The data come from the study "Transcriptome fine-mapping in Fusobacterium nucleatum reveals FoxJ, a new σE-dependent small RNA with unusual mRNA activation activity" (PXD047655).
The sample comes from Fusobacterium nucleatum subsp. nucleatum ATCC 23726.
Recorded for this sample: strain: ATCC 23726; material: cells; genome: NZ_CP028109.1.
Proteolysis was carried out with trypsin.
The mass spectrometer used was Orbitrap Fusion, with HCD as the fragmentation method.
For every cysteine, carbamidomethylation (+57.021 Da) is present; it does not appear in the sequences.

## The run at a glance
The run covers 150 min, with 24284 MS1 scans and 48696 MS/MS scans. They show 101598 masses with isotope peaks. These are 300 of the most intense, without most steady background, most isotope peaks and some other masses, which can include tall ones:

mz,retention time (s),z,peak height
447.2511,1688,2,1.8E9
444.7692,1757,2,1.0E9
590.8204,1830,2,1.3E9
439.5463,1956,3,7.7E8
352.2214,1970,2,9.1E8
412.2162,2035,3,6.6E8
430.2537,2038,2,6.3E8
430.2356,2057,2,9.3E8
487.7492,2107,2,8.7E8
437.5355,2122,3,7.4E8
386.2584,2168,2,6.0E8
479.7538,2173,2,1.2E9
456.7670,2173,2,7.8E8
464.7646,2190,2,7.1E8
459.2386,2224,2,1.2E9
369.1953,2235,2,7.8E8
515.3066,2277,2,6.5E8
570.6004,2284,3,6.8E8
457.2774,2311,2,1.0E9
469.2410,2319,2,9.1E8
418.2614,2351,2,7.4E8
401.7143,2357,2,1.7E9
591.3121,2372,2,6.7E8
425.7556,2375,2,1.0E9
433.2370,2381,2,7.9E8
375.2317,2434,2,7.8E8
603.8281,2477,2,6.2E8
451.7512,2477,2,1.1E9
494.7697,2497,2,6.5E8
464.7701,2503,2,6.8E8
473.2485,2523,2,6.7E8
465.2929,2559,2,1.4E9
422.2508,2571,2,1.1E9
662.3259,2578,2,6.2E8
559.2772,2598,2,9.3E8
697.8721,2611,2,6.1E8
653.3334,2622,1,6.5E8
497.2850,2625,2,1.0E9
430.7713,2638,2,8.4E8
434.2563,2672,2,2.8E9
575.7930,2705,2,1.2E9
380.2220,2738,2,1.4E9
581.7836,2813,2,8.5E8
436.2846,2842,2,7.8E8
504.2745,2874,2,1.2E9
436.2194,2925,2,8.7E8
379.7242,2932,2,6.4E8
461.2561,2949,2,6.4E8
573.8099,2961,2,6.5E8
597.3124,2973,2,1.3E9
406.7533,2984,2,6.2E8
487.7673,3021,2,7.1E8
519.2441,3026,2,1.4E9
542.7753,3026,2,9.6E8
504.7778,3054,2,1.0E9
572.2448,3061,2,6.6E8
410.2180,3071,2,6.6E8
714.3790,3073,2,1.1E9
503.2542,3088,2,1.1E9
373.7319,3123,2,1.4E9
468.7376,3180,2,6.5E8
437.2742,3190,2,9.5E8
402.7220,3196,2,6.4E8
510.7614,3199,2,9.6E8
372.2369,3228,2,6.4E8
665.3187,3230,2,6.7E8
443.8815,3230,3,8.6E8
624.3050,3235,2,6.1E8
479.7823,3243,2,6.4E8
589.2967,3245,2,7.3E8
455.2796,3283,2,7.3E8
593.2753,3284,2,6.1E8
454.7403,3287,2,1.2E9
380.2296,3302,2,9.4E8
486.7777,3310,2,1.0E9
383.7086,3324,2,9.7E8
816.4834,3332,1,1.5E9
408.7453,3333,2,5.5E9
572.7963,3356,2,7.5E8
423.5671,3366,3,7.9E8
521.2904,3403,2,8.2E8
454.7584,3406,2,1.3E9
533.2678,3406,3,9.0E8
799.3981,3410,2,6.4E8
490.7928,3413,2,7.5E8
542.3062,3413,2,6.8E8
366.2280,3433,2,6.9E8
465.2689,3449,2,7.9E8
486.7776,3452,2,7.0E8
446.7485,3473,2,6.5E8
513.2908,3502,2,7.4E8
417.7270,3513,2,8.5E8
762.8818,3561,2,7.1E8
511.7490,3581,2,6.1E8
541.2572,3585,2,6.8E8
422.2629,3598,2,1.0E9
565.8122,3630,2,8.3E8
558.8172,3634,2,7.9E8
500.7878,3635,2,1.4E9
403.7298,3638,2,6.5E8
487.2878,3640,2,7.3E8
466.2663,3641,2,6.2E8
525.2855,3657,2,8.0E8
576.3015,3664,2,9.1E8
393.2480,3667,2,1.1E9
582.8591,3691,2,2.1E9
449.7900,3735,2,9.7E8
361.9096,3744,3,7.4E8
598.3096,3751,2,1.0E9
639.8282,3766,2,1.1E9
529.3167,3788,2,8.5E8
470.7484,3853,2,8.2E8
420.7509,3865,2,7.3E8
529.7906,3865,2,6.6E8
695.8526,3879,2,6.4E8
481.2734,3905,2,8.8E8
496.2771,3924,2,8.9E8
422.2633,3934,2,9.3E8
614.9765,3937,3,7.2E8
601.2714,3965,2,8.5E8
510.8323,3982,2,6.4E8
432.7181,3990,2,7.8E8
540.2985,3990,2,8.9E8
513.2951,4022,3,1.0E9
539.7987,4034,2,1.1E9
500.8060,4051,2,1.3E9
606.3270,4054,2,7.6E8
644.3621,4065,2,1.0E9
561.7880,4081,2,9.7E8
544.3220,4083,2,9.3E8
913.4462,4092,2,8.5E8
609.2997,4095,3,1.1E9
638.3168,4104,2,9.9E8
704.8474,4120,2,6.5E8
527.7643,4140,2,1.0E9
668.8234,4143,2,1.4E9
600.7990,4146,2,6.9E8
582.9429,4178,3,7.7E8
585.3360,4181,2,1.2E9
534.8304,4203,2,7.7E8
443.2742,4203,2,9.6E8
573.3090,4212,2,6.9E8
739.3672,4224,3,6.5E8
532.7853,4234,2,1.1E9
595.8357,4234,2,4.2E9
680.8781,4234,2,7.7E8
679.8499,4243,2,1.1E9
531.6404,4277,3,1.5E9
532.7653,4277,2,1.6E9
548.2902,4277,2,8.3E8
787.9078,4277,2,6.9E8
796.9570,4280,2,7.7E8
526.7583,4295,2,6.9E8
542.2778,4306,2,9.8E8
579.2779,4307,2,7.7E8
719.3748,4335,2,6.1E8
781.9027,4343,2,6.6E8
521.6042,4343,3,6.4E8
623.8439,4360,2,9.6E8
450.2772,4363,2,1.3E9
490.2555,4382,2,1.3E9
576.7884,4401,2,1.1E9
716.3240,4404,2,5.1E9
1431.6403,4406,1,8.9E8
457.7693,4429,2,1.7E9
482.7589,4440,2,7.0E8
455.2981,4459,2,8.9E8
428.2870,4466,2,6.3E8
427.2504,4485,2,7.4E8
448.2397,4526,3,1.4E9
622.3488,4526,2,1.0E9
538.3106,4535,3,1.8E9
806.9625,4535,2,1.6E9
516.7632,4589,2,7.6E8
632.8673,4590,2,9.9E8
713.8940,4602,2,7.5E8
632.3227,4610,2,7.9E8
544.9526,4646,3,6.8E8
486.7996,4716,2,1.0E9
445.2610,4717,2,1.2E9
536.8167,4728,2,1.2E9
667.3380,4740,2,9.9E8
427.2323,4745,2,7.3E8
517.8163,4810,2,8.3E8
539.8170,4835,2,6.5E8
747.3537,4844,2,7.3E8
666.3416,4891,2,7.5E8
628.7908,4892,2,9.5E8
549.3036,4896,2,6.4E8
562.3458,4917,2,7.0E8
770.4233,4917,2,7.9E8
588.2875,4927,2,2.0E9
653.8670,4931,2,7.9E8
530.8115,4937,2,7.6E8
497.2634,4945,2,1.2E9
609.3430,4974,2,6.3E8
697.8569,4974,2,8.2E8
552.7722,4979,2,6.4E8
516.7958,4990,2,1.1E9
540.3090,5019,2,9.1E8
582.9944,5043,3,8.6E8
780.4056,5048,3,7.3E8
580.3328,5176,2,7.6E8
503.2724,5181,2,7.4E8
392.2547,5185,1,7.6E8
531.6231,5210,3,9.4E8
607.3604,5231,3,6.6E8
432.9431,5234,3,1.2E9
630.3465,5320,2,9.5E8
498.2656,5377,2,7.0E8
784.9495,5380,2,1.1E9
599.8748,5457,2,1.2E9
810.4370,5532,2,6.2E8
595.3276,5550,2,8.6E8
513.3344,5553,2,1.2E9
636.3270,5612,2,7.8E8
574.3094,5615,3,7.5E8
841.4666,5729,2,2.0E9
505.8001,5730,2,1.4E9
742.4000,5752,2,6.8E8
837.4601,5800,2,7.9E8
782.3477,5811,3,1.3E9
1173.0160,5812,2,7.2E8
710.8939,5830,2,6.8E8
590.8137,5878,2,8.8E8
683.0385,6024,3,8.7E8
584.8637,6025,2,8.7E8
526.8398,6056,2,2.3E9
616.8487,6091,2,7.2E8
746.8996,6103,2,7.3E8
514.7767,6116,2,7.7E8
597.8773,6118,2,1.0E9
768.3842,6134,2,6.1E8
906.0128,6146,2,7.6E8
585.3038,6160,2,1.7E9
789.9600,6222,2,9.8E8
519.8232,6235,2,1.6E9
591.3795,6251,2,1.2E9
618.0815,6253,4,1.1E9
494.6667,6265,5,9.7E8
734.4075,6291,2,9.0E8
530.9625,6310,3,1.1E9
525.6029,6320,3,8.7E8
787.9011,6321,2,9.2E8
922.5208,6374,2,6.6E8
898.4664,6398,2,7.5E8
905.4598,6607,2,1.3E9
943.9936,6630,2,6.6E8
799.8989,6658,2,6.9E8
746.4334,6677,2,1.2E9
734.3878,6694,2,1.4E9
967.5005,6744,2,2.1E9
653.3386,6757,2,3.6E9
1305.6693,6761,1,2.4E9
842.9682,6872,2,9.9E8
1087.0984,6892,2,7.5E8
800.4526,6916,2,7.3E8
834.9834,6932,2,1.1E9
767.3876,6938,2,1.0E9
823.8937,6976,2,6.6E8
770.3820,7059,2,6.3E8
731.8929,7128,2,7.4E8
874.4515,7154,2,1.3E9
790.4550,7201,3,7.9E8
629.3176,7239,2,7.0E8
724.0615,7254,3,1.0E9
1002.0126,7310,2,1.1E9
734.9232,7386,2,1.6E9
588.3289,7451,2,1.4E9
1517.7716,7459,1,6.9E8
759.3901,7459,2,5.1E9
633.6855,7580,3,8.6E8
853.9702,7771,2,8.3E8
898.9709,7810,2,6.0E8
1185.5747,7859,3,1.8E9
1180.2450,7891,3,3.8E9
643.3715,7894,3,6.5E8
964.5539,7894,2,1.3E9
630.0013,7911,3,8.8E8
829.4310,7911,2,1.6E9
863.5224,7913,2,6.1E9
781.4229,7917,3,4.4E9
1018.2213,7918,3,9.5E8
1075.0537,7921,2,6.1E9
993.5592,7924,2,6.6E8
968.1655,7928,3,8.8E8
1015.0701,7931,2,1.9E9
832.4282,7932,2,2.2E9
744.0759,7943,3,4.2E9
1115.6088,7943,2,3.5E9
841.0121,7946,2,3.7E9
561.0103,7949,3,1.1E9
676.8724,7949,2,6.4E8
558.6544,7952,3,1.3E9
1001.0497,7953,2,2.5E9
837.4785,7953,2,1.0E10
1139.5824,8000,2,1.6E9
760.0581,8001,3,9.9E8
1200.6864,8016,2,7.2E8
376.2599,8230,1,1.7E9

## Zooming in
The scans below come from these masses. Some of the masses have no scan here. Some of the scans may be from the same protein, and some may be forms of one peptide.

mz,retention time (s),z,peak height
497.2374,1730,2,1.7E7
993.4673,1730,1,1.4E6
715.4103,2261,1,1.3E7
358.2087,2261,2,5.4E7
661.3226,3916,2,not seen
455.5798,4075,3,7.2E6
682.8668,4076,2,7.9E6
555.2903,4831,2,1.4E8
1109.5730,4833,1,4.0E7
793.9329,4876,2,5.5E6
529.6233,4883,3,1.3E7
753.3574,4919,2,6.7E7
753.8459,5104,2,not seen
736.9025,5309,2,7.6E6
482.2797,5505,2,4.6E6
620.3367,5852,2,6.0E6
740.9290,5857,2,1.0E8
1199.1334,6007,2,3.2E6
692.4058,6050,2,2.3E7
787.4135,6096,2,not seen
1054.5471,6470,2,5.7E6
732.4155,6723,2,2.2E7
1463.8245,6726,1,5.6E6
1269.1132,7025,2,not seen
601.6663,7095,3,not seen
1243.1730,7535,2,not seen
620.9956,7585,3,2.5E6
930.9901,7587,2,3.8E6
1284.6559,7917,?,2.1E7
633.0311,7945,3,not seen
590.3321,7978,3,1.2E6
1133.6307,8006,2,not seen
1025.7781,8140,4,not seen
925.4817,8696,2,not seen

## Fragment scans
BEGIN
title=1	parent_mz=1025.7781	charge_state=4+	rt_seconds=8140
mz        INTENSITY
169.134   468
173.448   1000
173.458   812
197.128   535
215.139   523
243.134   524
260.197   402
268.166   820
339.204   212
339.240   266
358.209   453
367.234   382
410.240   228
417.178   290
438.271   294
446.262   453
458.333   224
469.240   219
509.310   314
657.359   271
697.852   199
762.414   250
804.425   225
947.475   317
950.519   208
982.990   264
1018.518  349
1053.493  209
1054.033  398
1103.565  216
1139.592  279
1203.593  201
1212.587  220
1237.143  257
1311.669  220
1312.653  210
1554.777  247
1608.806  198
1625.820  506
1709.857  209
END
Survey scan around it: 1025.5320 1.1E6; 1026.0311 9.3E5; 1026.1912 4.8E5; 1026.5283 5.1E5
Interpreted peaks: none made
Suggested sequence: no peptide assigned

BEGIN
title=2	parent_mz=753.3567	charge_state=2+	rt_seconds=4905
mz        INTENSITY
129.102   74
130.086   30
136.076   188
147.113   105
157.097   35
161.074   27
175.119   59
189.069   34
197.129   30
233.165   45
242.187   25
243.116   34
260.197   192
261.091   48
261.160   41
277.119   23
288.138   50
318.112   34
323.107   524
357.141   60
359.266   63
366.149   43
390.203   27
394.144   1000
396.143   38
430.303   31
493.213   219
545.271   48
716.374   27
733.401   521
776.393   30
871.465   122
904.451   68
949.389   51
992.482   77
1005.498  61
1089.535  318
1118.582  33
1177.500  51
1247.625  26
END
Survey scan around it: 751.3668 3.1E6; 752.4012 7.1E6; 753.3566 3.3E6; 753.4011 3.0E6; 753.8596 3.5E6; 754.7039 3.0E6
Interpreted peaks: 129.102 -> a2; 157.097 -> b2; 175.119 -> y1; 288.138 -> b3; 318.112 -> internal GME; 357.141 -> internal PSGD; 545.271 -> y10 2+; 716.374 -> y6-NH3; 733.401 -> y6; 992.482 -> y9; 1089.535 -> y10
Suggested sequence: VGMEPSGDPFNSIR
Conf.: strong
Source protein: Glutaminase (glsA, Q8RDV3)

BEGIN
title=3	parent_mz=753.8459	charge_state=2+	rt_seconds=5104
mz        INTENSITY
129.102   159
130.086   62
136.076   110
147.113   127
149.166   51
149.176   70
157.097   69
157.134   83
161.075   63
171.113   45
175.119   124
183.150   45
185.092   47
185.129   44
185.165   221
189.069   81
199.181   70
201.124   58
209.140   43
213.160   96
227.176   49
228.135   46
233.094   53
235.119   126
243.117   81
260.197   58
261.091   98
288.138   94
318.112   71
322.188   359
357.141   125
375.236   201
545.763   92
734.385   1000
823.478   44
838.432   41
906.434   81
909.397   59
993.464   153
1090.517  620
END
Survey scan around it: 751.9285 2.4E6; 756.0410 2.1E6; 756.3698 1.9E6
Relative to scan 2, the neutral mass is about 0.98 Da heavier. Shared peaks include scan 2's b2, b3 and y1. Moved by the same mass, divided by the ion's charge: that scan's y6 to 734.385, y9 to 993.464, y10 to 1090.517, y10 2+ to 545.763.
Interpreted peaks: 129.102 -> a2; 157.097 -> b2; 161.075 -> internal GM-CO; 175.119 -> y1; 185.092 -> internal PS; 189.069 -> internal GM; 201.124 -> internal SI; 233.094 -> internal ME-CO; 261.091 -> internal ME; 288.138 -> b3; 318.112 -> internal GME; 357.141 -> internal PSGD; 375.236 -> y3; 545.763 -> y10 2+; 734.385 -> y6; 906.434 -> y8; 993.464 -> y9; 1090.517 -> y10
Suggested sequence: VGMEPSGDPFN[Deamidated]SIR
Conf.: very strong
Source protein: Glutaminase (glsA, Q8RDV3)

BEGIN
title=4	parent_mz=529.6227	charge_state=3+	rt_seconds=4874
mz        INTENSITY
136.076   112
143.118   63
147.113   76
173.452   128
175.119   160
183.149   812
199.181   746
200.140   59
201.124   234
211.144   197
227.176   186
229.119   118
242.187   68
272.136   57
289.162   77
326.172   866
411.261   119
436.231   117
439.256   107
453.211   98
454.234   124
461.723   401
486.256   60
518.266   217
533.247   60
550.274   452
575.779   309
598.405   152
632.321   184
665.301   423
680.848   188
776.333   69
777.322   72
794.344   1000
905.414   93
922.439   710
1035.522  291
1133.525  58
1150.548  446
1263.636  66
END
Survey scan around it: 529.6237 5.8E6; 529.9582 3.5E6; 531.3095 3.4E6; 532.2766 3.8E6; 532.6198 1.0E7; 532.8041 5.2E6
Interpreted peaks: 175.119 -> y1; 183.149 -> internal LP-CO; 199.181 -> a2; 201.124 -> internal ID-CO; 211.144 -> internal LP; 227.176 -> b2; 229.119 -> internal ID; 242.187 -> internal IK; 272.136 -> y2-NH3; 289.162 -> y2; 326.172 -> internal PID; 436.231 -> y3; 439.256 -> internal LPID; 453.211 -> y7-NH3 2+; 454.234 -> y11 3+; 461.723 -> y7 2+; 486.256 -> internal DIKE; 518.266 -> y8 2+; 533.247 -> y4-NH3; 550.274 -> y4; 575.779 -> y9 2+; 632.321 -> y10 2+; 665.301 -> y5; 680.848 -> y11 2+; 776.333 -> y6-H2O; 777.322 -> y6-NH3; 794.344 -> y6; 905.414 -> y7-NH3; 922.439 -> y7; 1035.522 -> y8; 1133.525 -> y9-NH3; 1150.548 -> y9; 1263.636 -> y10
Suggested sequence: ILPIDIKEDNFNR
Conf.: very strong
Source protein: Rqc2 homolog RqcH (rqcH, D5RAU6)

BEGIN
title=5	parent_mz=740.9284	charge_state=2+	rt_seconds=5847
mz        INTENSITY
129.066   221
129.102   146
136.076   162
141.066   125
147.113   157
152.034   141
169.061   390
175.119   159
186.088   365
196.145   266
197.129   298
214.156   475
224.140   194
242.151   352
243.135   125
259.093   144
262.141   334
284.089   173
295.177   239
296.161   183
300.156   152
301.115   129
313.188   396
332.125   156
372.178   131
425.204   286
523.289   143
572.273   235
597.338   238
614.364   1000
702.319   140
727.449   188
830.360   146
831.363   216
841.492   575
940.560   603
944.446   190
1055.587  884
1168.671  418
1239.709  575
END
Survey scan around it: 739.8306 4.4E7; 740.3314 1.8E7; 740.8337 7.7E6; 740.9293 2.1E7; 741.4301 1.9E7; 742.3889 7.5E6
Interpreted peaks: 175.119 -> y1; 214.156 -> a2; 224.140 -> b2-H2O; 242.151 -> b2; 295.177 -> b3-H2O; 296.161 -> b3-NH3; 300.156 -> internal AID; 313.188 -> b3; 523.289 -> b5-H2O; 597.338 -> y5-NH3; 614.364 -> y5; 727.449 -> y6; 841.492 -> y7; 940.560 -> y8; 1055.587 -> y9; 1168.671 -> y10; 1239.709 -> y11
Suggested sequence: QLAIDVNIPQTLR
Conf.: very strong
Source protein: Lactaldehyde reductase domain protein (dhaT, D5RDY5)
Another precursor seems to contribute: GQDSFIEEFYDK (2+, m/z 739.33): 147.113 -> y1; 186.088 -> b2; 262.141 -> y2; 301.115 -> b3; 425.204 -> y3; 572.273 -> y4; 830.360 -> y6

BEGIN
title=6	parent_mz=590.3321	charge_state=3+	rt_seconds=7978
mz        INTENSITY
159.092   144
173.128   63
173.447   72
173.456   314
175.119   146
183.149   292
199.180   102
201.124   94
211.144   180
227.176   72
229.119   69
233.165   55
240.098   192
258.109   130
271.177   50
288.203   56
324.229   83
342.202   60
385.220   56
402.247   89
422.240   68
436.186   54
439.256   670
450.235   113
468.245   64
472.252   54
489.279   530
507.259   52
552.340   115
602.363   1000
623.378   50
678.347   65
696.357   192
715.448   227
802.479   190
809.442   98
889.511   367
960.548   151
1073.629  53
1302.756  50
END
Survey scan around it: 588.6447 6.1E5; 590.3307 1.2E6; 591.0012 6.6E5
Interpreted peaks: 173.128 -> internal SI-CO; 175.119 -> y1; 183.149 -> internal PI-CO; 199.180 -> internal IL-CO; 201.124 -> internal SI; 211.144 -> internal PI; 227.176 -> internal IL; 229.119 -> internal LD; 240.098 -> b2-H2O; 258.109 -> b2; 271.177 -> y2-NH3; 288.203 -> y2; 324.229 -> internal PIL; 342.202 -> internal ILD; 385.220 -> y3-NH3; 402.247 -> y3; 439.256 -> internal PILD; 450.235 -> b4-H2O; 468.245 -> b4; 472.252 -> y4-NH3; 489.279 -> y4; 552.340 -> internal PILDI; 602.363 -> y5; 623.378 -> internal PILDIA; 678.347 -> b6-H2O; 696.357 -> b6; 715.448 -> y6; 802.479 -> y7; 809.442 -> b7; 889.511 -> y8; 960.548 -> y9; 1073.629 -> y10
Suggested sequence: EQPILDIASSIISNLR
Conf.: very strong
Source protein: Rqc2 homolog RqcH (rqcH, D5RAU6)

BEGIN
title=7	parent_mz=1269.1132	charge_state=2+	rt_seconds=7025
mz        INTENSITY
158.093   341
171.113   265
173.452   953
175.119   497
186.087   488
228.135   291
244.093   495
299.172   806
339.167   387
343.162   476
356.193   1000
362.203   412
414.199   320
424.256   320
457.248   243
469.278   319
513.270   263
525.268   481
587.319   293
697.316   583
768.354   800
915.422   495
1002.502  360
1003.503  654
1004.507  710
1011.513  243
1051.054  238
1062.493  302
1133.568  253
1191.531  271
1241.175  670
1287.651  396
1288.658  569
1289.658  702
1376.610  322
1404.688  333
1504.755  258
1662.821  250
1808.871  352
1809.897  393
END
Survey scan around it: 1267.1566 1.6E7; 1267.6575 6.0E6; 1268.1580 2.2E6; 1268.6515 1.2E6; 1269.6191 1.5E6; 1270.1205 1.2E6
Interpreted peaks: 158.093 -> a2; 186.087 -> b2; 244.093 -> internal AGD; 299.172 -> b3; 339.167 -> b4-NH3; 356.193 -> b4; 362.203 -> y3; 414.199 -> internal LDGQ; 469.278 -> b5; 525.268 -> y4; 697.316 -> y6; 768.354 -> y7; 915.422 -> y8; 1062.493 -> y9; 1191.531 -> y10; 1376.610 -> y12
Suggested sequence: NALGIYVTTLDGQEFFAGDYNTK
Conf.: very strong
Source protein: Glutaminase (glsA, Q8RDV3)

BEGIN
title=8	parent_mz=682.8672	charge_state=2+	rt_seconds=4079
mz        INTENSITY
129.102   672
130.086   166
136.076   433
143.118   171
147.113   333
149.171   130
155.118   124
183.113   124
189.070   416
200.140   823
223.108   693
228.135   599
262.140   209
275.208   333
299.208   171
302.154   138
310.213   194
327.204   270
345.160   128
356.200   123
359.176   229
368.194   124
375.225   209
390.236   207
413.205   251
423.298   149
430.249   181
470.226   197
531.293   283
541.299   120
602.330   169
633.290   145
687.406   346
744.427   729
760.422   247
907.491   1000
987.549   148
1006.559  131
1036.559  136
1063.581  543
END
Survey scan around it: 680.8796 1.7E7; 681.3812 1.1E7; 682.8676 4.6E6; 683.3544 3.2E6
Interpreted peaks: 129.102 -> y1-H2O; 130.086 -> y1-NH3; 136.076 -> imm. Y; 147.113 -> y1; 189.070 -> b2; 228.135 -> internal GIG; 275.208 -> y2; 302.154 -> b3; 327.204 -> internal GIGV; 359.176 -> b4; 390.236 -> y3; 413.205 -> internal PSLD; 541.299 -> internal PSLDK; 687.406 -> y6; 744.427 -> y7; 907.491 -> y8; 1006.559 -> y9; 1063.581 -> y10
Suggested sequence: MGIGVYGPSLDKK
Conf.: very strong
Source protein: Glutaminase (glsA, Q8RDV3)

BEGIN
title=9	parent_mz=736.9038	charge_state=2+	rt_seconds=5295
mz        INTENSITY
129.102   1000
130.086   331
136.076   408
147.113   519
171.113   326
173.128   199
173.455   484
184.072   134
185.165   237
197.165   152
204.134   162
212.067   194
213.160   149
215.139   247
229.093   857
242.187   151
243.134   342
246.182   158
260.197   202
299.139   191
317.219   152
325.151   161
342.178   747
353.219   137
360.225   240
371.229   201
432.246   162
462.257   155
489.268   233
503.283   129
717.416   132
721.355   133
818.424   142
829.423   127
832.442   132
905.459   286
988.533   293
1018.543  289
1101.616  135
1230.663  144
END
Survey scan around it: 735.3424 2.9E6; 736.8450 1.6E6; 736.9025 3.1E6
Interpreted peaks: 129.102 -> y1-H2O; 130.086 -> y1-NH3; 147.113 -> y1; 204.134 -> y2; 212.067 -> b2-NH3; 229.093 -> b2; 325.151 -> b3-NH3; 342.178 -> b3; 360.225 -> y4; 489.268 -> y5; 818.424 -> y8; 905.459 -> y9; 1018.543 -> y10
Suggested sequence: NNLLLSSEIEGVGK
Conf.: very strong
Source protein: Rqc2 homolog RqcH (rqcH, D5RAU6)

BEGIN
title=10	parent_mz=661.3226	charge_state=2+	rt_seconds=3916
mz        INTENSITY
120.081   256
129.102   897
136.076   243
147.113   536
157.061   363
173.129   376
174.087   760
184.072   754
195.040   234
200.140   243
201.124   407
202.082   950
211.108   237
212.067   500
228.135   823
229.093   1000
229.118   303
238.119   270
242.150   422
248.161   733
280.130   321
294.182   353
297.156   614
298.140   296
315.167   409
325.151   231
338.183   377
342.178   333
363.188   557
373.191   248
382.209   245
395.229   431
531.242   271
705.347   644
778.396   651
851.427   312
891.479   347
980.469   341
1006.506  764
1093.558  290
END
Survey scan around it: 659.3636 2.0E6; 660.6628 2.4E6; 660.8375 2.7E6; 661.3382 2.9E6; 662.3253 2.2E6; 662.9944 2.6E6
Interpreted peaks: 120.081 -> imm. F; 129.102 -> y1-H2O; 147.113 -> y1; 212.067 -> b2-NH3; 229.093 -> b2; 294.182 -> y2; 325.151 -> b3-NH3; 342.178 -> b3; 395.229 -> y3; 851.427 -> y7; 980.469 -> y8; 1093.558 -> y9
Suggested sequence: NNLENDNLTFK
Conf.: very strong
Source protein: Rqc2 homolog RqcH (rqcH, D5RAU6)
Another precursor seems to contribute: NSIDLSNTIDTK (2+, m/z 660.84): 202.082 -> b2; 248.161 -> y2; 315.167 -> b3; 363.188 -> y3; 778.396 -> y7; 891.479 -> y8; 1006.506 -> y9

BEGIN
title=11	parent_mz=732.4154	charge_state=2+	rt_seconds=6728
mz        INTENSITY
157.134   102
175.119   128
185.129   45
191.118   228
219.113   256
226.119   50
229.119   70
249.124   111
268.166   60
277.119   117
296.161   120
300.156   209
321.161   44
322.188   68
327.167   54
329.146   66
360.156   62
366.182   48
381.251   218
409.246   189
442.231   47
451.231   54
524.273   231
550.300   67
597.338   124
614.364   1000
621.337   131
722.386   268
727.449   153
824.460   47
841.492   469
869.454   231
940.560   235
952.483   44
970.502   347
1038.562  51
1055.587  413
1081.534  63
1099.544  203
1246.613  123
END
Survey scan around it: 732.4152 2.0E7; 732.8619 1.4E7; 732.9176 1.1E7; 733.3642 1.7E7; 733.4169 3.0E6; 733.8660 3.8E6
Relative to scan 5, this peptide measures about 17.03 Da lighter. The peaks in common include that scan's y1, y5, y6, y7, y8 and y9. Moved by the same mass: that scan's b3 to 296.161.
Interpreted peaks: 157.134 -> internal LA-CO; 175.119 -> y1; 185.129 -> internal LA; 226.119 -> internal PQ; 229.119 -> internal ID; 268.166 -> a3; 296.161 -> b3; 300.156 -> internal AID; 327.167 -> internal PQT; 329.146 -> internal DVN; 381.251 -> a4; 409.246 -> b4; 442.231 -> internal IDVN; 524.273 -> b5; 597.338 -> y5-NH3; 614.364 -> y5; 727.449 -> y6; 824.460 -> y7-NH3; 841.492 -> y7; 940.560 -> y8; 1038.562 -> y9-NH3; 1055.587 -> y9
Suggested sequence: [Gln->pyro-Glu]-QLAIDVNIPQTLR
Conf.: very strong
Source protein: Lactaldehyde reductase domain protein (dhaT, D5RDY5)
Another precursor seems to contribute: FAFETFTAVERF (2+, m/z 732.86): 219.113 -> b2; 322.188 -> y2; 366.182 -> b3; 451.231 -> y3; 550.300 -> y4; 621.337 -> y5; 722.386 -> y6; 869.454 -> y7; 970.502 -> y8; 1099.544 -> y9; 1246.613 -> y10

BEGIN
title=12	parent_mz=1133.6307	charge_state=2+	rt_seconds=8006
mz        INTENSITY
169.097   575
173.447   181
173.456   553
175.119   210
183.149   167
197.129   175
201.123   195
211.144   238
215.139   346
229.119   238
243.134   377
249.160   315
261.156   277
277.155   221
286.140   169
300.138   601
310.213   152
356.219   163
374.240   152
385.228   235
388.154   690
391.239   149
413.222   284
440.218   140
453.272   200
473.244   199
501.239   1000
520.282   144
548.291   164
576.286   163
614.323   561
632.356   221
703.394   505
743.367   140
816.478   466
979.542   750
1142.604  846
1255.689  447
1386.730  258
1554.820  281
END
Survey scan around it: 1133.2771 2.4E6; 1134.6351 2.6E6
Interpreted peaks: none made
Suggested sequence: none found

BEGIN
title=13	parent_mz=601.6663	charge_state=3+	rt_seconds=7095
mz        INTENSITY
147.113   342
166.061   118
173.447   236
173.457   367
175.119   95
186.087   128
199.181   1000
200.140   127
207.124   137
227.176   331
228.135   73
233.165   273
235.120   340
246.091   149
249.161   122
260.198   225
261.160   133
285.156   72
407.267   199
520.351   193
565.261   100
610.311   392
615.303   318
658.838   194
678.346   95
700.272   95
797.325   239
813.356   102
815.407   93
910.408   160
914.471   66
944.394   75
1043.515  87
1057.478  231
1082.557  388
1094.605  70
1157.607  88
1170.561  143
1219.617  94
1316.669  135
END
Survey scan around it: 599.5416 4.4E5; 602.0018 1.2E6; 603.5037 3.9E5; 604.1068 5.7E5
Interpreted peaks: 147.113 -> y1; 199.181 -> a2; 207.124 -> internal PH-CO; 227.176 -> b2; 233.165 -> internal IF-CO; 235.120 -> internal PH; 260.198 -> y2; 261.160 -> internal IF; 407.267 -> y3; 520.351 -> y4; 610.311 -> y10 2+; 658.838 -> y11 2+; 1082.557 -> y9; 1219.617 -> y10; 1316.669 -> y11
Suggested sequence: ILIFPHGENFDIFLK
Conf.: very strong
Source protein: Uncharacterized protein (HMPREF0397_0275, D5RAP0)
Another precursor seems to contribute: MNIGQVLEVHLGMAMR (3+, m/z 600.31): 175.119 -> y1; 246.091 -> b2; 565.261 -> y5; 678.346 -> y6; 815.407 -> y7; 914.471 -> y8; 1043.515 -> y9

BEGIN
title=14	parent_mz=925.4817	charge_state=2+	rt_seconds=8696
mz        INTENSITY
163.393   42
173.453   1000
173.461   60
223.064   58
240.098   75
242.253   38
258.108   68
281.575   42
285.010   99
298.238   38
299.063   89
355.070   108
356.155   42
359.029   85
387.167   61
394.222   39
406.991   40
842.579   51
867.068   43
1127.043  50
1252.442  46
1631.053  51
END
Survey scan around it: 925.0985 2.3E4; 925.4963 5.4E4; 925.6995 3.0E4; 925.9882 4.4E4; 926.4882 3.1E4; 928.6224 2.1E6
Interpreted peaks: none made
Suggested sequence: not identified

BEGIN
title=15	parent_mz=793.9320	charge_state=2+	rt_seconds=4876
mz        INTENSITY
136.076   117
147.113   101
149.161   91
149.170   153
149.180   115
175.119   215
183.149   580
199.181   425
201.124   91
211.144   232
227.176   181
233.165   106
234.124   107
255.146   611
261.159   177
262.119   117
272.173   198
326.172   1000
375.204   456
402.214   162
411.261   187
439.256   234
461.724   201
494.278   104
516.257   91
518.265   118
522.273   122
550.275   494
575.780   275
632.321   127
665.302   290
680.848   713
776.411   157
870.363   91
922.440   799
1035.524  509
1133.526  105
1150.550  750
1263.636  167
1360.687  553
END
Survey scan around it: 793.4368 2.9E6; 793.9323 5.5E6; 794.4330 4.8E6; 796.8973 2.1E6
The same neutral mass as scan 4, at another charge and at about the same time. Shared peaks include that scan's y7 2+, y8, y8 2+, y9, y9 2+, y10, y10 2+ and y11 2+.
Interpreted peaks: 175.119 -> y1; 183.149 -> internal LP-CO; 199.181 -> a2; 211.144 -> internal LP; 227.176 -> b2; 234.124 -> internal NF-CO; 262.119 -> internal NF; 326.172 -> internal PID; 439.256 -> internal LPID; 461.724 -> y7 2+; 518.265 -> y8 2+; 550.275 -> y4; 575.780 -> y9 2+; 632.321 -> y10 2+; 665.302 -> y5; 680.848 -> y11 2+; 922.440 -> y7; 1035.524 -> y8; 1133.526 -> y9-NH3; 1150.550 -> y9; 1263.636 -> y10; 1360.687 -> y11
Suggested sequence: ILPIDIKEDNFNR
Conf.: very strong
Source protein: Rqc2 homolog RqcH (rqcH, D5RAU6)

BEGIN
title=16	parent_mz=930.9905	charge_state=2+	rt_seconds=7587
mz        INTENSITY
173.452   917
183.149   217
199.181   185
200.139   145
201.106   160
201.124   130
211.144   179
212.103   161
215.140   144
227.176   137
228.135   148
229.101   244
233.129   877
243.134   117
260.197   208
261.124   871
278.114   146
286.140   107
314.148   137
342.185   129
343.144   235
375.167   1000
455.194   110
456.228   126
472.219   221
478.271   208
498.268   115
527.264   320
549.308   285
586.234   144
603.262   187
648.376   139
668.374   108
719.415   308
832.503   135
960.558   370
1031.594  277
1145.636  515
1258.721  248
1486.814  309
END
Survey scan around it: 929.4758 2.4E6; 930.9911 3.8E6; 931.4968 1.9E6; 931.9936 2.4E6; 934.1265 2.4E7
Interpreted peaks: 200.139 -> internal IN-CO; 201.106 -> internal PM-CO; 212.103 -> internal NP; 228.135 -> internal IN; 229.101 -> internal PM; 233.129 -> a2; 260.197 -> y2; 261.124 -> b2; 278.114 -> internal YN; 314.148 -> internal NAGA; 342.185 -> internal PMI; 343.144 -> internal NPM; 375.167 -> b3; 455.194 -> b4-NH3; 456.228 -> internal NPMI; 472.219 -> b4; 478.271 -> y4; 527.264 -> internal PMINA; 549.308 -> y5; 586.234 -> b5-NH3; 603.262 -> b5; 648.376 -> y6; 719.415 -> y7; 832.503 -> y8; 960.558 -> y10; 1031.594 -> y11; 1145.636 -> y12; 1258.721 -> y13; 1486.814 -> y15
Suggested sequence: PYNPMINAGAIAVASMIK
Conf.: very strong
Source protein: Glutaminase (glsA, Q8RDV3)

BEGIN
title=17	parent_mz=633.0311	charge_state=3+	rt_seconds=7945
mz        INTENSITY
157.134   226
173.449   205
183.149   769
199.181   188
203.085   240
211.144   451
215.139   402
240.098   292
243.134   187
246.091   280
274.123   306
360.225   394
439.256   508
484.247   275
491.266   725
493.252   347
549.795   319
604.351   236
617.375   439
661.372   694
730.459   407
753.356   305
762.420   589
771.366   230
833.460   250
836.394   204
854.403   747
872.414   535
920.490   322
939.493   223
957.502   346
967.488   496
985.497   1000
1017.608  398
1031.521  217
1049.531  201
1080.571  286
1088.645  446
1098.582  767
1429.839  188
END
Relative to scan 6, the neutral mass is about 128.10 Da heavier. Moved by the same mass: that scan's y4 to 617.375 (y5 here), y5 to 730.459 (y6 here), y8 to 1017.608 (y9 here), y9 to 1088.645 (y10 here).
Interpreted peaks: 240.098 -> b2-H2O; 617.375 -> y5; 730.459 -> y6; 1017.608 -> y9; 1088.645 -> y10; 1429.839 -> y13
Suggested sequence: EQPILDIASSIISNLRK
Conf.: strong
Source protein: Rqc2 homolog RqcH (rqcH, D5RAU6)

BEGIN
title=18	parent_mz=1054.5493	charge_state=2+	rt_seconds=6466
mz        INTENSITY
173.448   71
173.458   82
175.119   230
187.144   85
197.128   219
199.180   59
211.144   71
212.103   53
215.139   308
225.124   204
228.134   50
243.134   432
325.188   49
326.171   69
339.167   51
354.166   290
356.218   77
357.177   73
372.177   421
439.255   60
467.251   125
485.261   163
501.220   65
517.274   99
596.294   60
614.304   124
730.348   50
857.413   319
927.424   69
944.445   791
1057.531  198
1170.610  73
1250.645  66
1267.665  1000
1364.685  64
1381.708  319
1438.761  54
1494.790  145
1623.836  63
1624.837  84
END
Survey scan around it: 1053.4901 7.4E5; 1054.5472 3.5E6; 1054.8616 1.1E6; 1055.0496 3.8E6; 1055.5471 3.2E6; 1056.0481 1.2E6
Interpreted peaks: 175.119 -> y1; 211.144 -> internal PL; 212.103 -> internal NP; 215.139 -> a2; 225.124 -> b2-H2O; 228.134 -> internal LN; 243.134 -> b2; 325.188 -> internal LNP; 339.167 -> internal ELN-H2O; 354.166 -> b3-H2O; 356.218 -> internal IEI; 357.177 -> internal ELN; 372.177 -> b3; 467.251 -> b4-H2O; 485.261 -> b4; 517.274 -> y4; 596.294 -> b5-H2O; 614.304 -> b5; 857.413 -> y7; 927.424 -> y8-NH3; 944.445 -> y8; 1057.531 -> y9; 1170.610 -> y10; 1250.645 -> y11-NH3; 1267.665 -> y11; 1364.685 -> y12-NH3; 1381.708 -> y12; 1494.790 -> y13; 1623.836 -> y14; 1624.837 -> y14 isotope
Suggested sequence: EIEIELNPLISPNENLDR
Conf.: very strong
Source protein: Rqc2 homolog RqcH (rqcH, D5RAU6)

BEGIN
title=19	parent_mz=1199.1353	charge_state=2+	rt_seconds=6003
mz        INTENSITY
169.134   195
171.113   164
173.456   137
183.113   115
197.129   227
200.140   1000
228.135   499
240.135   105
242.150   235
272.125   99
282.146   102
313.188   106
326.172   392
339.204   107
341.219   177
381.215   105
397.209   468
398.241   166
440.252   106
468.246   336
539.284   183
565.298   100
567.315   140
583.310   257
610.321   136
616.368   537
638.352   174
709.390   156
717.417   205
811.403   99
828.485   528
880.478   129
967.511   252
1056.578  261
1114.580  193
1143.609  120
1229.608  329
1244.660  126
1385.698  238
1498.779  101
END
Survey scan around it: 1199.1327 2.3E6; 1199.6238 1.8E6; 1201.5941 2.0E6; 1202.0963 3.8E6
Interpreted peaks: none made
Suggested sequence: unidentified

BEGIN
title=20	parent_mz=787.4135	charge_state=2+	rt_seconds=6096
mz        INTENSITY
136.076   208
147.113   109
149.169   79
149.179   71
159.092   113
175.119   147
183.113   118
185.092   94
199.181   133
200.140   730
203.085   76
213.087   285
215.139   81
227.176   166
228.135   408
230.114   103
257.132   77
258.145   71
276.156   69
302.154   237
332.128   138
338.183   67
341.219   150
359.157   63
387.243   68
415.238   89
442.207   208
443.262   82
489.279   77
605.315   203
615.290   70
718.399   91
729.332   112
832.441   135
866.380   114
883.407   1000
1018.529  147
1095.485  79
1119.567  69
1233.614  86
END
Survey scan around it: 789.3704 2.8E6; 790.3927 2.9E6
Interpreted peaks: 147.113 -> y1; 159.092 -> imm. W; 200.140 -> a2; 228.135 -> b2; 258.145 -> y2-H2O; 276.156 -> y2; 341.219 -> b3; 605.315 -> y5; 718.399 -> y6; 832.441 -> y7; 1018.529 -> y8; 1119.567 -> y9; 1233.614 -> y10
Suggested sequence: NLINTWNISEIEK
Conf.: very strong
Source protein: Ser/Thr phosphatase family protein (sbcD, D5RFU6)
Another precursor seems to contribute: IGMILTQEFDDPDPGNNYYR (3+, m/z 786.70): 175.119 -> y1; 302.154 -> b3; 338.183 -> y2; 415.238 -> b4; 615.290 -> y4; 729.332 -> y5; 883.407 -> y7; 1095.485 -> y9

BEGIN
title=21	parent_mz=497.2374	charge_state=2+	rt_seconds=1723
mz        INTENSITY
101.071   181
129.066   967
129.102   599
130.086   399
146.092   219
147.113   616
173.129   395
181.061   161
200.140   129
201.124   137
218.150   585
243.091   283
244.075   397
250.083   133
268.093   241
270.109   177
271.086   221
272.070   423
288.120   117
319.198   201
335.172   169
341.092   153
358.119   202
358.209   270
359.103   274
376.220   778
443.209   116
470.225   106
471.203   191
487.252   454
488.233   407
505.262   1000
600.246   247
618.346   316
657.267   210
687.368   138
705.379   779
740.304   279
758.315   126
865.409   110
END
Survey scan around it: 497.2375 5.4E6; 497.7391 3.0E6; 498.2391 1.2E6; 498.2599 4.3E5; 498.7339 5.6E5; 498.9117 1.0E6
Interpreted peaks: 101.071 -> a1; 129.102 -> y1-H2O; 130.086 -> y1-NH3; 147.113 -> y1; 200.140 -> y2-H2O; 201.124 -> y2-NH3; 218.150 -> y2; 270.109 -> internal EGT-H2O; 271.086 -> b2-H2O; 272.070 -> b2-NH3; 288.120 -> internal EGT; 319.198 -> y3; 358.119 -> b3-H2O; 358.209 -> y4-H2O; 359.103 -> b3-NH3; 376.220 -> y4; 471.203 -> b4-H2O; 487.252 -> y5-H2O; 488.233 -> p-H2O 2+; 505.262 -> y5; 600.246 -> b5-H2O; 618.346 -> y6; 657.267 -> b6-H2O; 687.368 -> y7-H2O; 705.379 -> y7; 758.315 -> b7-H2O; 865.409 -> y8
Suggested sequence: QCSIEGTAK
Conf.: very strong
Source protein: Glutaminase (glsA, Q8RDV3)

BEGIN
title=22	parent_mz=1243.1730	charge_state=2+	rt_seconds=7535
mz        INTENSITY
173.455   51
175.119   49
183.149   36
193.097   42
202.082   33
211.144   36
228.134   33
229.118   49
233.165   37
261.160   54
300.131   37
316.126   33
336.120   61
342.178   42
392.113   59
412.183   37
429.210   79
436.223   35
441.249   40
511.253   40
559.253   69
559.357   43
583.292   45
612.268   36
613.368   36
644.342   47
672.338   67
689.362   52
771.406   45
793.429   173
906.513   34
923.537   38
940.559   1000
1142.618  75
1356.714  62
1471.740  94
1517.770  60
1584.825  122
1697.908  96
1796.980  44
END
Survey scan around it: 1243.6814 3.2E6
Interpreted peaks: 175.119 -> y1; 202.082 -> internal SN; 228.134 -> internal NL; 229.118 -> internal LD; 233.165 -> a2; 261.160 -> b2; 316.126 -> internal SNN; 342.178 -> internal NNL; 429.210 -> internal LSNN; 441.249 -> internal NNLV; 559.253 -> b5-NH3; 559.357 -> y5; 672.338 -> b6-NH3; 689.362 -> b6; 771.406 -> b7-NH3; 923.537 -> y9-NH3; 940.559 -> y9; 1142.618 -> y11; 1356.714 -> y13; 1471.740 -> y14; 1584.825 -> y15; 1697.908 -> y16; 1796.980 -> y17
Suggested sequence: FLSNNLVILDDVSDPGNLGTIIR
Conf.: strong
Source protein: RNA methyltransferase, TrmH family (HMPREF0397_1551, D5REB6)

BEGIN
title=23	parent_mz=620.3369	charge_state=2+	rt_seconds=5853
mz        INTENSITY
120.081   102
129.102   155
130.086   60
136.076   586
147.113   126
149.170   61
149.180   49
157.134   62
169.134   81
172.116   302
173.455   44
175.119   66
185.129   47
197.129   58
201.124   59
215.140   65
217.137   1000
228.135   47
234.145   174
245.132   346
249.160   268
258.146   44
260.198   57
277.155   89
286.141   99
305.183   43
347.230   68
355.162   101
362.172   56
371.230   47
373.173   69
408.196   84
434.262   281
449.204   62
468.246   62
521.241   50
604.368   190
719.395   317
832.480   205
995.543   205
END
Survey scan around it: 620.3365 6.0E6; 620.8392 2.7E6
Interpreted peaks: 129.102 -> y1-H2O; 130.086 -> y1-NH3; 136.076 -> imm. Y; 147.113 -> y1; 201.124 -> internal IS; 217.137 -> a2; 234.145 -> y2; 245.132 -> b2; 249.160 -> internal LY-CO; 258.146 -> internal GIS; 277.155 -> internal LY; 286.141 -> internal IDG; 347.230 -> y3; 371.230 -> internal GISL; 373.173 -> internal DGIS; 408.196 -> b3; 434.262 -> y4; 449.204 -> internal YIDG; 604.368 -> y6; 719.395 -> y7; 832.480 -> y8; 995.543 -> y9
Suggested sequence: MLYIDGISLSK
Conf.: very strong
Source protein: Rqc2 homolog RqcH (rqcH, D5RAU6)

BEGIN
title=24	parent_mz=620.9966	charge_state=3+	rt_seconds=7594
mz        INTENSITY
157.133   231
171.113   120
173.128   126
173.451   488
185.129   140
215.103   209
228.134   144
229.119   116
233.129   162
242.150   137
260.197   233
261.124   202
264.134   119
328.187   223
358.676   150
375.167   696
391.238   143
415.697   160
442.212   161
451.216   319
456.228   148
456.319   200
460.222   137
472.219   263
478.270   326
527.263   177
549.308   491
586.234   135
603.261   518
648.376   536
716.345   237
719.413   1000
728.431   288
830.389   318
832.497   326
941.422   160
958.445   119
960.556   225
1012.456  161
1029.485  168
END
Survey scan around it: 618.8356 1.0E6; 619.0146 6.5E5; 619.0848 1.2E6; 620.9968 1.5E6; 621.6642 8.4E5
The same neutral mass as scan 16, at another charge and at about the same time. Shared peaks include scan 16's b5, y2, y4, y5, y6, y7, y8 and y10.
Interpreted peaks: 157.133 -> internal AI-CO; 171.113 -> internal AV; 185.129 -> internal AI; 228.134 -> internal IN; 233.129 -> a2; 242.150 -> internal GAI; 260.197 -> y2; 261.124 -> b2; 375.167 -> b3; 391.238 -> y3; 456.228 -> internal NPMI; 472.219 -> b4; 478.270 -> y4; 527.263 -> internal PMINA; 549.308 -> y5; 586.234 -> b5-NH3; 603.261 -> b5; 648.376 -> y6; 716.345 -> b6; 719.413 -> y7; 830.389 -> b7; 832.497 -> y8; 941.422 -> b9-NH3; 958.445 -> b9; 960.556 -> y10; 1012.456 -> b10-NH3; 1029.485 -> b10
Suggested sequence: PYNPMINAGAIAVASMIK
Conf.: very strong
Source protein: Glutaminase (glsA, Q8RDV3)

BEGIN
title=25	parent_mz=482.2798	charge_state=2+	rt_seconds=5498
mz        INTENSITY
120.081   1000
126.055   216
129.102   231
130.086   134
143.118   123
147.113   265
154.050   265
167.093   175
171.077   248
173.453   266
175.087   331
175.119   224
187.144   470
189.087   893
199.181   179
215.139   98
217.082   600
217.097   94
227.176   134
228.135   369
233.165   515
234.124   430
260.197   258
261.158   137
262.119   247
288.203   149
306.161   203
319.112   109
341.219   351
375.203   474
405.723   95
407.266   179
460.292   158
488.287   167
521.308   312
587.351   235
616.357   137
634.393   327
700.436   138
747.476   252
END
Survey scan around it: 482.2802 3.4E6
Interpreted peaks: 120.081 -> imm. F; 129.102 -> y1-H2O; 130.086 -> y1-NH3; 147.113 -> y1; 189.087 -> a2; 217.082 -> b2; 260.197 -> y2; 261.158 -> y4 2+; 341.219 -> internal IIN; 375.203 -> internal INF; 407.266 -> y3; 488.287 -> internal IINF; 521.308 -> y4; 634.393 -> y5; 747.476 -> y6
Suggested sequence: SEIINFLK
Conf.: very strong
Source protein: RNA methyltransferase, TrmH family (HMPREF0397_1551, D5REB6)

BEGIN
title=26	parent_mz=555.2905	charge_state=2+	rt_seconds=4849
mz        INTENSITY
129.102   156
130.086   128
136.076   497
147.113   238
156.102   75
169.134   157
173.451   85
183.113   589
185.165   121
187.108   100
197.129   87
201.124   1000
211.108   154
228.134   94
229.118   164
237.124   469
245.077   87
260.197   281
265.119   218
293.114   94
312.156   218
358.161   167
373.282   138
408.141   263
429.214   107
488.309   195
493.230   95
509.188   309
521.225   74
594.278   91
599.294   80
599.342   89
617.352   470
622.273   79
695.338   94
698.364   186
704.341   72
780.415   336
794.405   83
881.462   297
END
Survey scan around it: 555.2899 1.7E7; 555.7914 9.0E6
Interpreted peaks: 129.102 -> y1-H2O; 130.086 -> y1-NH3; 136.076 -> imm. Y; 147.113 -> y1; 201.124 -> a2; 211.108 -> b2-H2O; 229.118 -> b2; 237.124 -> internal TY-CO; 245.077 -> internal ED; 260.197 -> y2; 265.119 -> internal TY; 293.114 -> internal YE; 312.156 -> b3-H2O; 358.161 -> internal EDI; 373.282 -> y3; 408.141 -> internal YED; 488.309 -> y4; 493.230 -> b4; 509.188 -> internal TYED; 521.225 -> internal YEDI; 594.278 -> a5; 599.342 -> y5-H2O; 617.352 -> y5; 622.273 -> b5; 780.415 -> y6; 881.462 -> y7
Suggested sequence: EVTYEDILK
Conf.: very strong
Source protein: Lactaldehyde reductase domain protein (dhaT, D5RDY5)

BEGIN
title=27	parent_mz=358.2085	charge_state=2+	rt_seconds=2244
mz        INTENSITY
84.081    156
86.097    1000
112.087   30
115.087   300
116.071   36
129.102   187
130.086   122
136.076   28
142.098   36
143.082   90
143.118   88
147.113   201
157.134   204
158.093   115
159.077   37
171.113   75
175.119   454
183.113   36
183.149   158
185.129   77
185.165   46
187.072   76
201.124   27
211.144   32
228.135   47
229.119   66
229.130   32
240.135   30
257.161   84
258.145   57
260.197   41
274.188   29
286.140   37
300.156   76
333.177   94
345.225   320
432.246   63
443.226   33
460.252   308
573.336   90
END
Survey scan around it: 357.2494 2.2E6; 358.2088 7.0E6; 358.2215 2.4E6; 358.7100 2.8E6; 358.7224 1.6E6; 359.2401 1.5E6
Interpreted peaks: 86.097 -> imm. L/I; 112.087 -> imm. R-NH3; 115.087 -> a2; 143.082 -> b2; 143.118 -> internal AV-CO; 157.134 -> internal AI-CO; 158.093 -> y1-NH3; 159.077 -> internal DA-CO; 171.113 -> internal AV; 175.119 -> y1; 185.129 -> internal AI; 187.072 -> internal DA; 201.124 -> internal ID-CO; 229.119 -> internal ID; 257.161 -> y2-NH3; 274.188 -> y2; 286.140 -> internal DAV; 300.156 -> internal AID; 345.225 -> y3; 443.226 -> y4-NH3; 460.252 -> y4; 573.336 -> y5
Suggested sequence: AAIDAVR
Conf.: very strong
Source protein: Lactaldehyde reductase domain protein (dhaT, D5RDY5)

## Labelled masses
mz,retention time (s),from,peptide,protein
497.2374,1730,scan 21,QCSIEGTAK,glsA
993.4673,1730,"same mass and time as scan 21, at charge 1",QCSIEGTAK,glsA
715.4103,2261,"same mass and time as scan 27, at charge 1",AAIDAVR,dhaT
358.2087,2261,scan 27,AAIDAVR,dhaT
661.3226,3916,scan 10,NNLENDNLTFK,rqcH
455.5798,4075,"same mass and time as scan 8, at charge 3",MGIGVYGPSLDKK,glsA
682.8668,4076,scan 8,MGIGVYGPSLDKK,glsA
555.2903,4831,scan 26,EVTYEDILK,dhaT
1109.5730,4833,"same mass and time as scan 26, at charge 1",EVTYEDILK,dhaT
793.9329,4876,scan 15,ILPIDIKEDNFNR,rqcH
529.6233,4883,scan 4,ILPIDIKEDNFNR,rqcH
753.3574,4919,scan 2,VGMEPSGDPFNSIR,glsA
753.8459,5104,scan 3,VGMEPSGDPFN[Deamidated]SIR,glsA
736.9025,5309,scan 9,NNLLLSSEIEGVGK,rqcH
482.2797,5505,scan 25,SEIINFLK,"RNA methyltransferase, TrmH family (D5REB6)"
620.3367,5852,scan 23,MLYIDGISLSK,rqcH
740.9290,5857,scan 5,QLAIDVNIPQTLR,dhaT
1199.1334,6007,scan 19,no label,-
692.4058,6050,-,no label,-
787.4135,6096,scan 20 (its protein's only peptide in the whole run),NLINTWNISEIEK,sbcD (rests on one peptide)
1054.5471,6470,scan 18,EIEIELNPLISPNENLDR,rqcH
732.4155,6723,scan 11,[Gln->pyro-Glu]-QLAIDVNIPQTLR,dhaT
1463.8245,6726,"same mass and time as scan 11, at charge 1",[Gln->pyro-Glu]-QLAIDVNIPQTLR,dhaT
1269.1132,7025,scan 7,NALGIYVTTLDGQEFFAGDYNTK,glsA
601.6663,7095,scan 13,ILIFPHGENFDIFLK,Uncharacterized protein (D5RAP0)
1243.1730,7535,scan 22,FLSNNLVILDDVSDPGNLGTIIR,"RNA methyltransferase, TrmH family (D5REB6)"
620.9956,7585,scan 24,PYNPMINAGAIAVASMIK,glsA
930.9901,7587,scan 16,PYNPMINAGAIAVASMIK,glsA
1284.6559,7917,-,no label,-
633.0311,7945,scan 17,EQPILDIASSIISNLRK,rqcH
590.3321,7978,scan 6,EQPILDIASSIISNLR,rqcH
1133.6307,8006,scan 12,no label,-
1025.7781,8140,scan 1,no label,-
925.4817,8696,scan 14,no label,-

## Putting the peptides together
- Scans 2, 3, 7, 8, 16, 21 and 24: 5 peptides of Glutaminase (glsA, Q8RDV3). These scans cover residues 34-56, 84-97, 107-124, 192-200 and 270-282 of its 304 residues.
- Scans 4, 6, 9, 10, 15, 17, 18 and 23: 7 peptides of Rqc2 homolog RqcH (rqcH, D5RAU6). These scans cover residues 1-11, 63-79, 168-180, 184-197, 335-352 and 442-452 of its 541 residues.
- Scans 5, 11, 26 and 27: 3 peptides of Lactaldehyde reductase domain protein (dhaT, D5RDY5). These scans cover residues 86-105 and 133-141 of its 147 residues.
- Scans 22 and 25: 2 peptides of RNA methyltransferase, TrmH family (HMPREF0397_1551, D5REB6). These scans cover residues 103-125 and 168-175 of its 256 residues.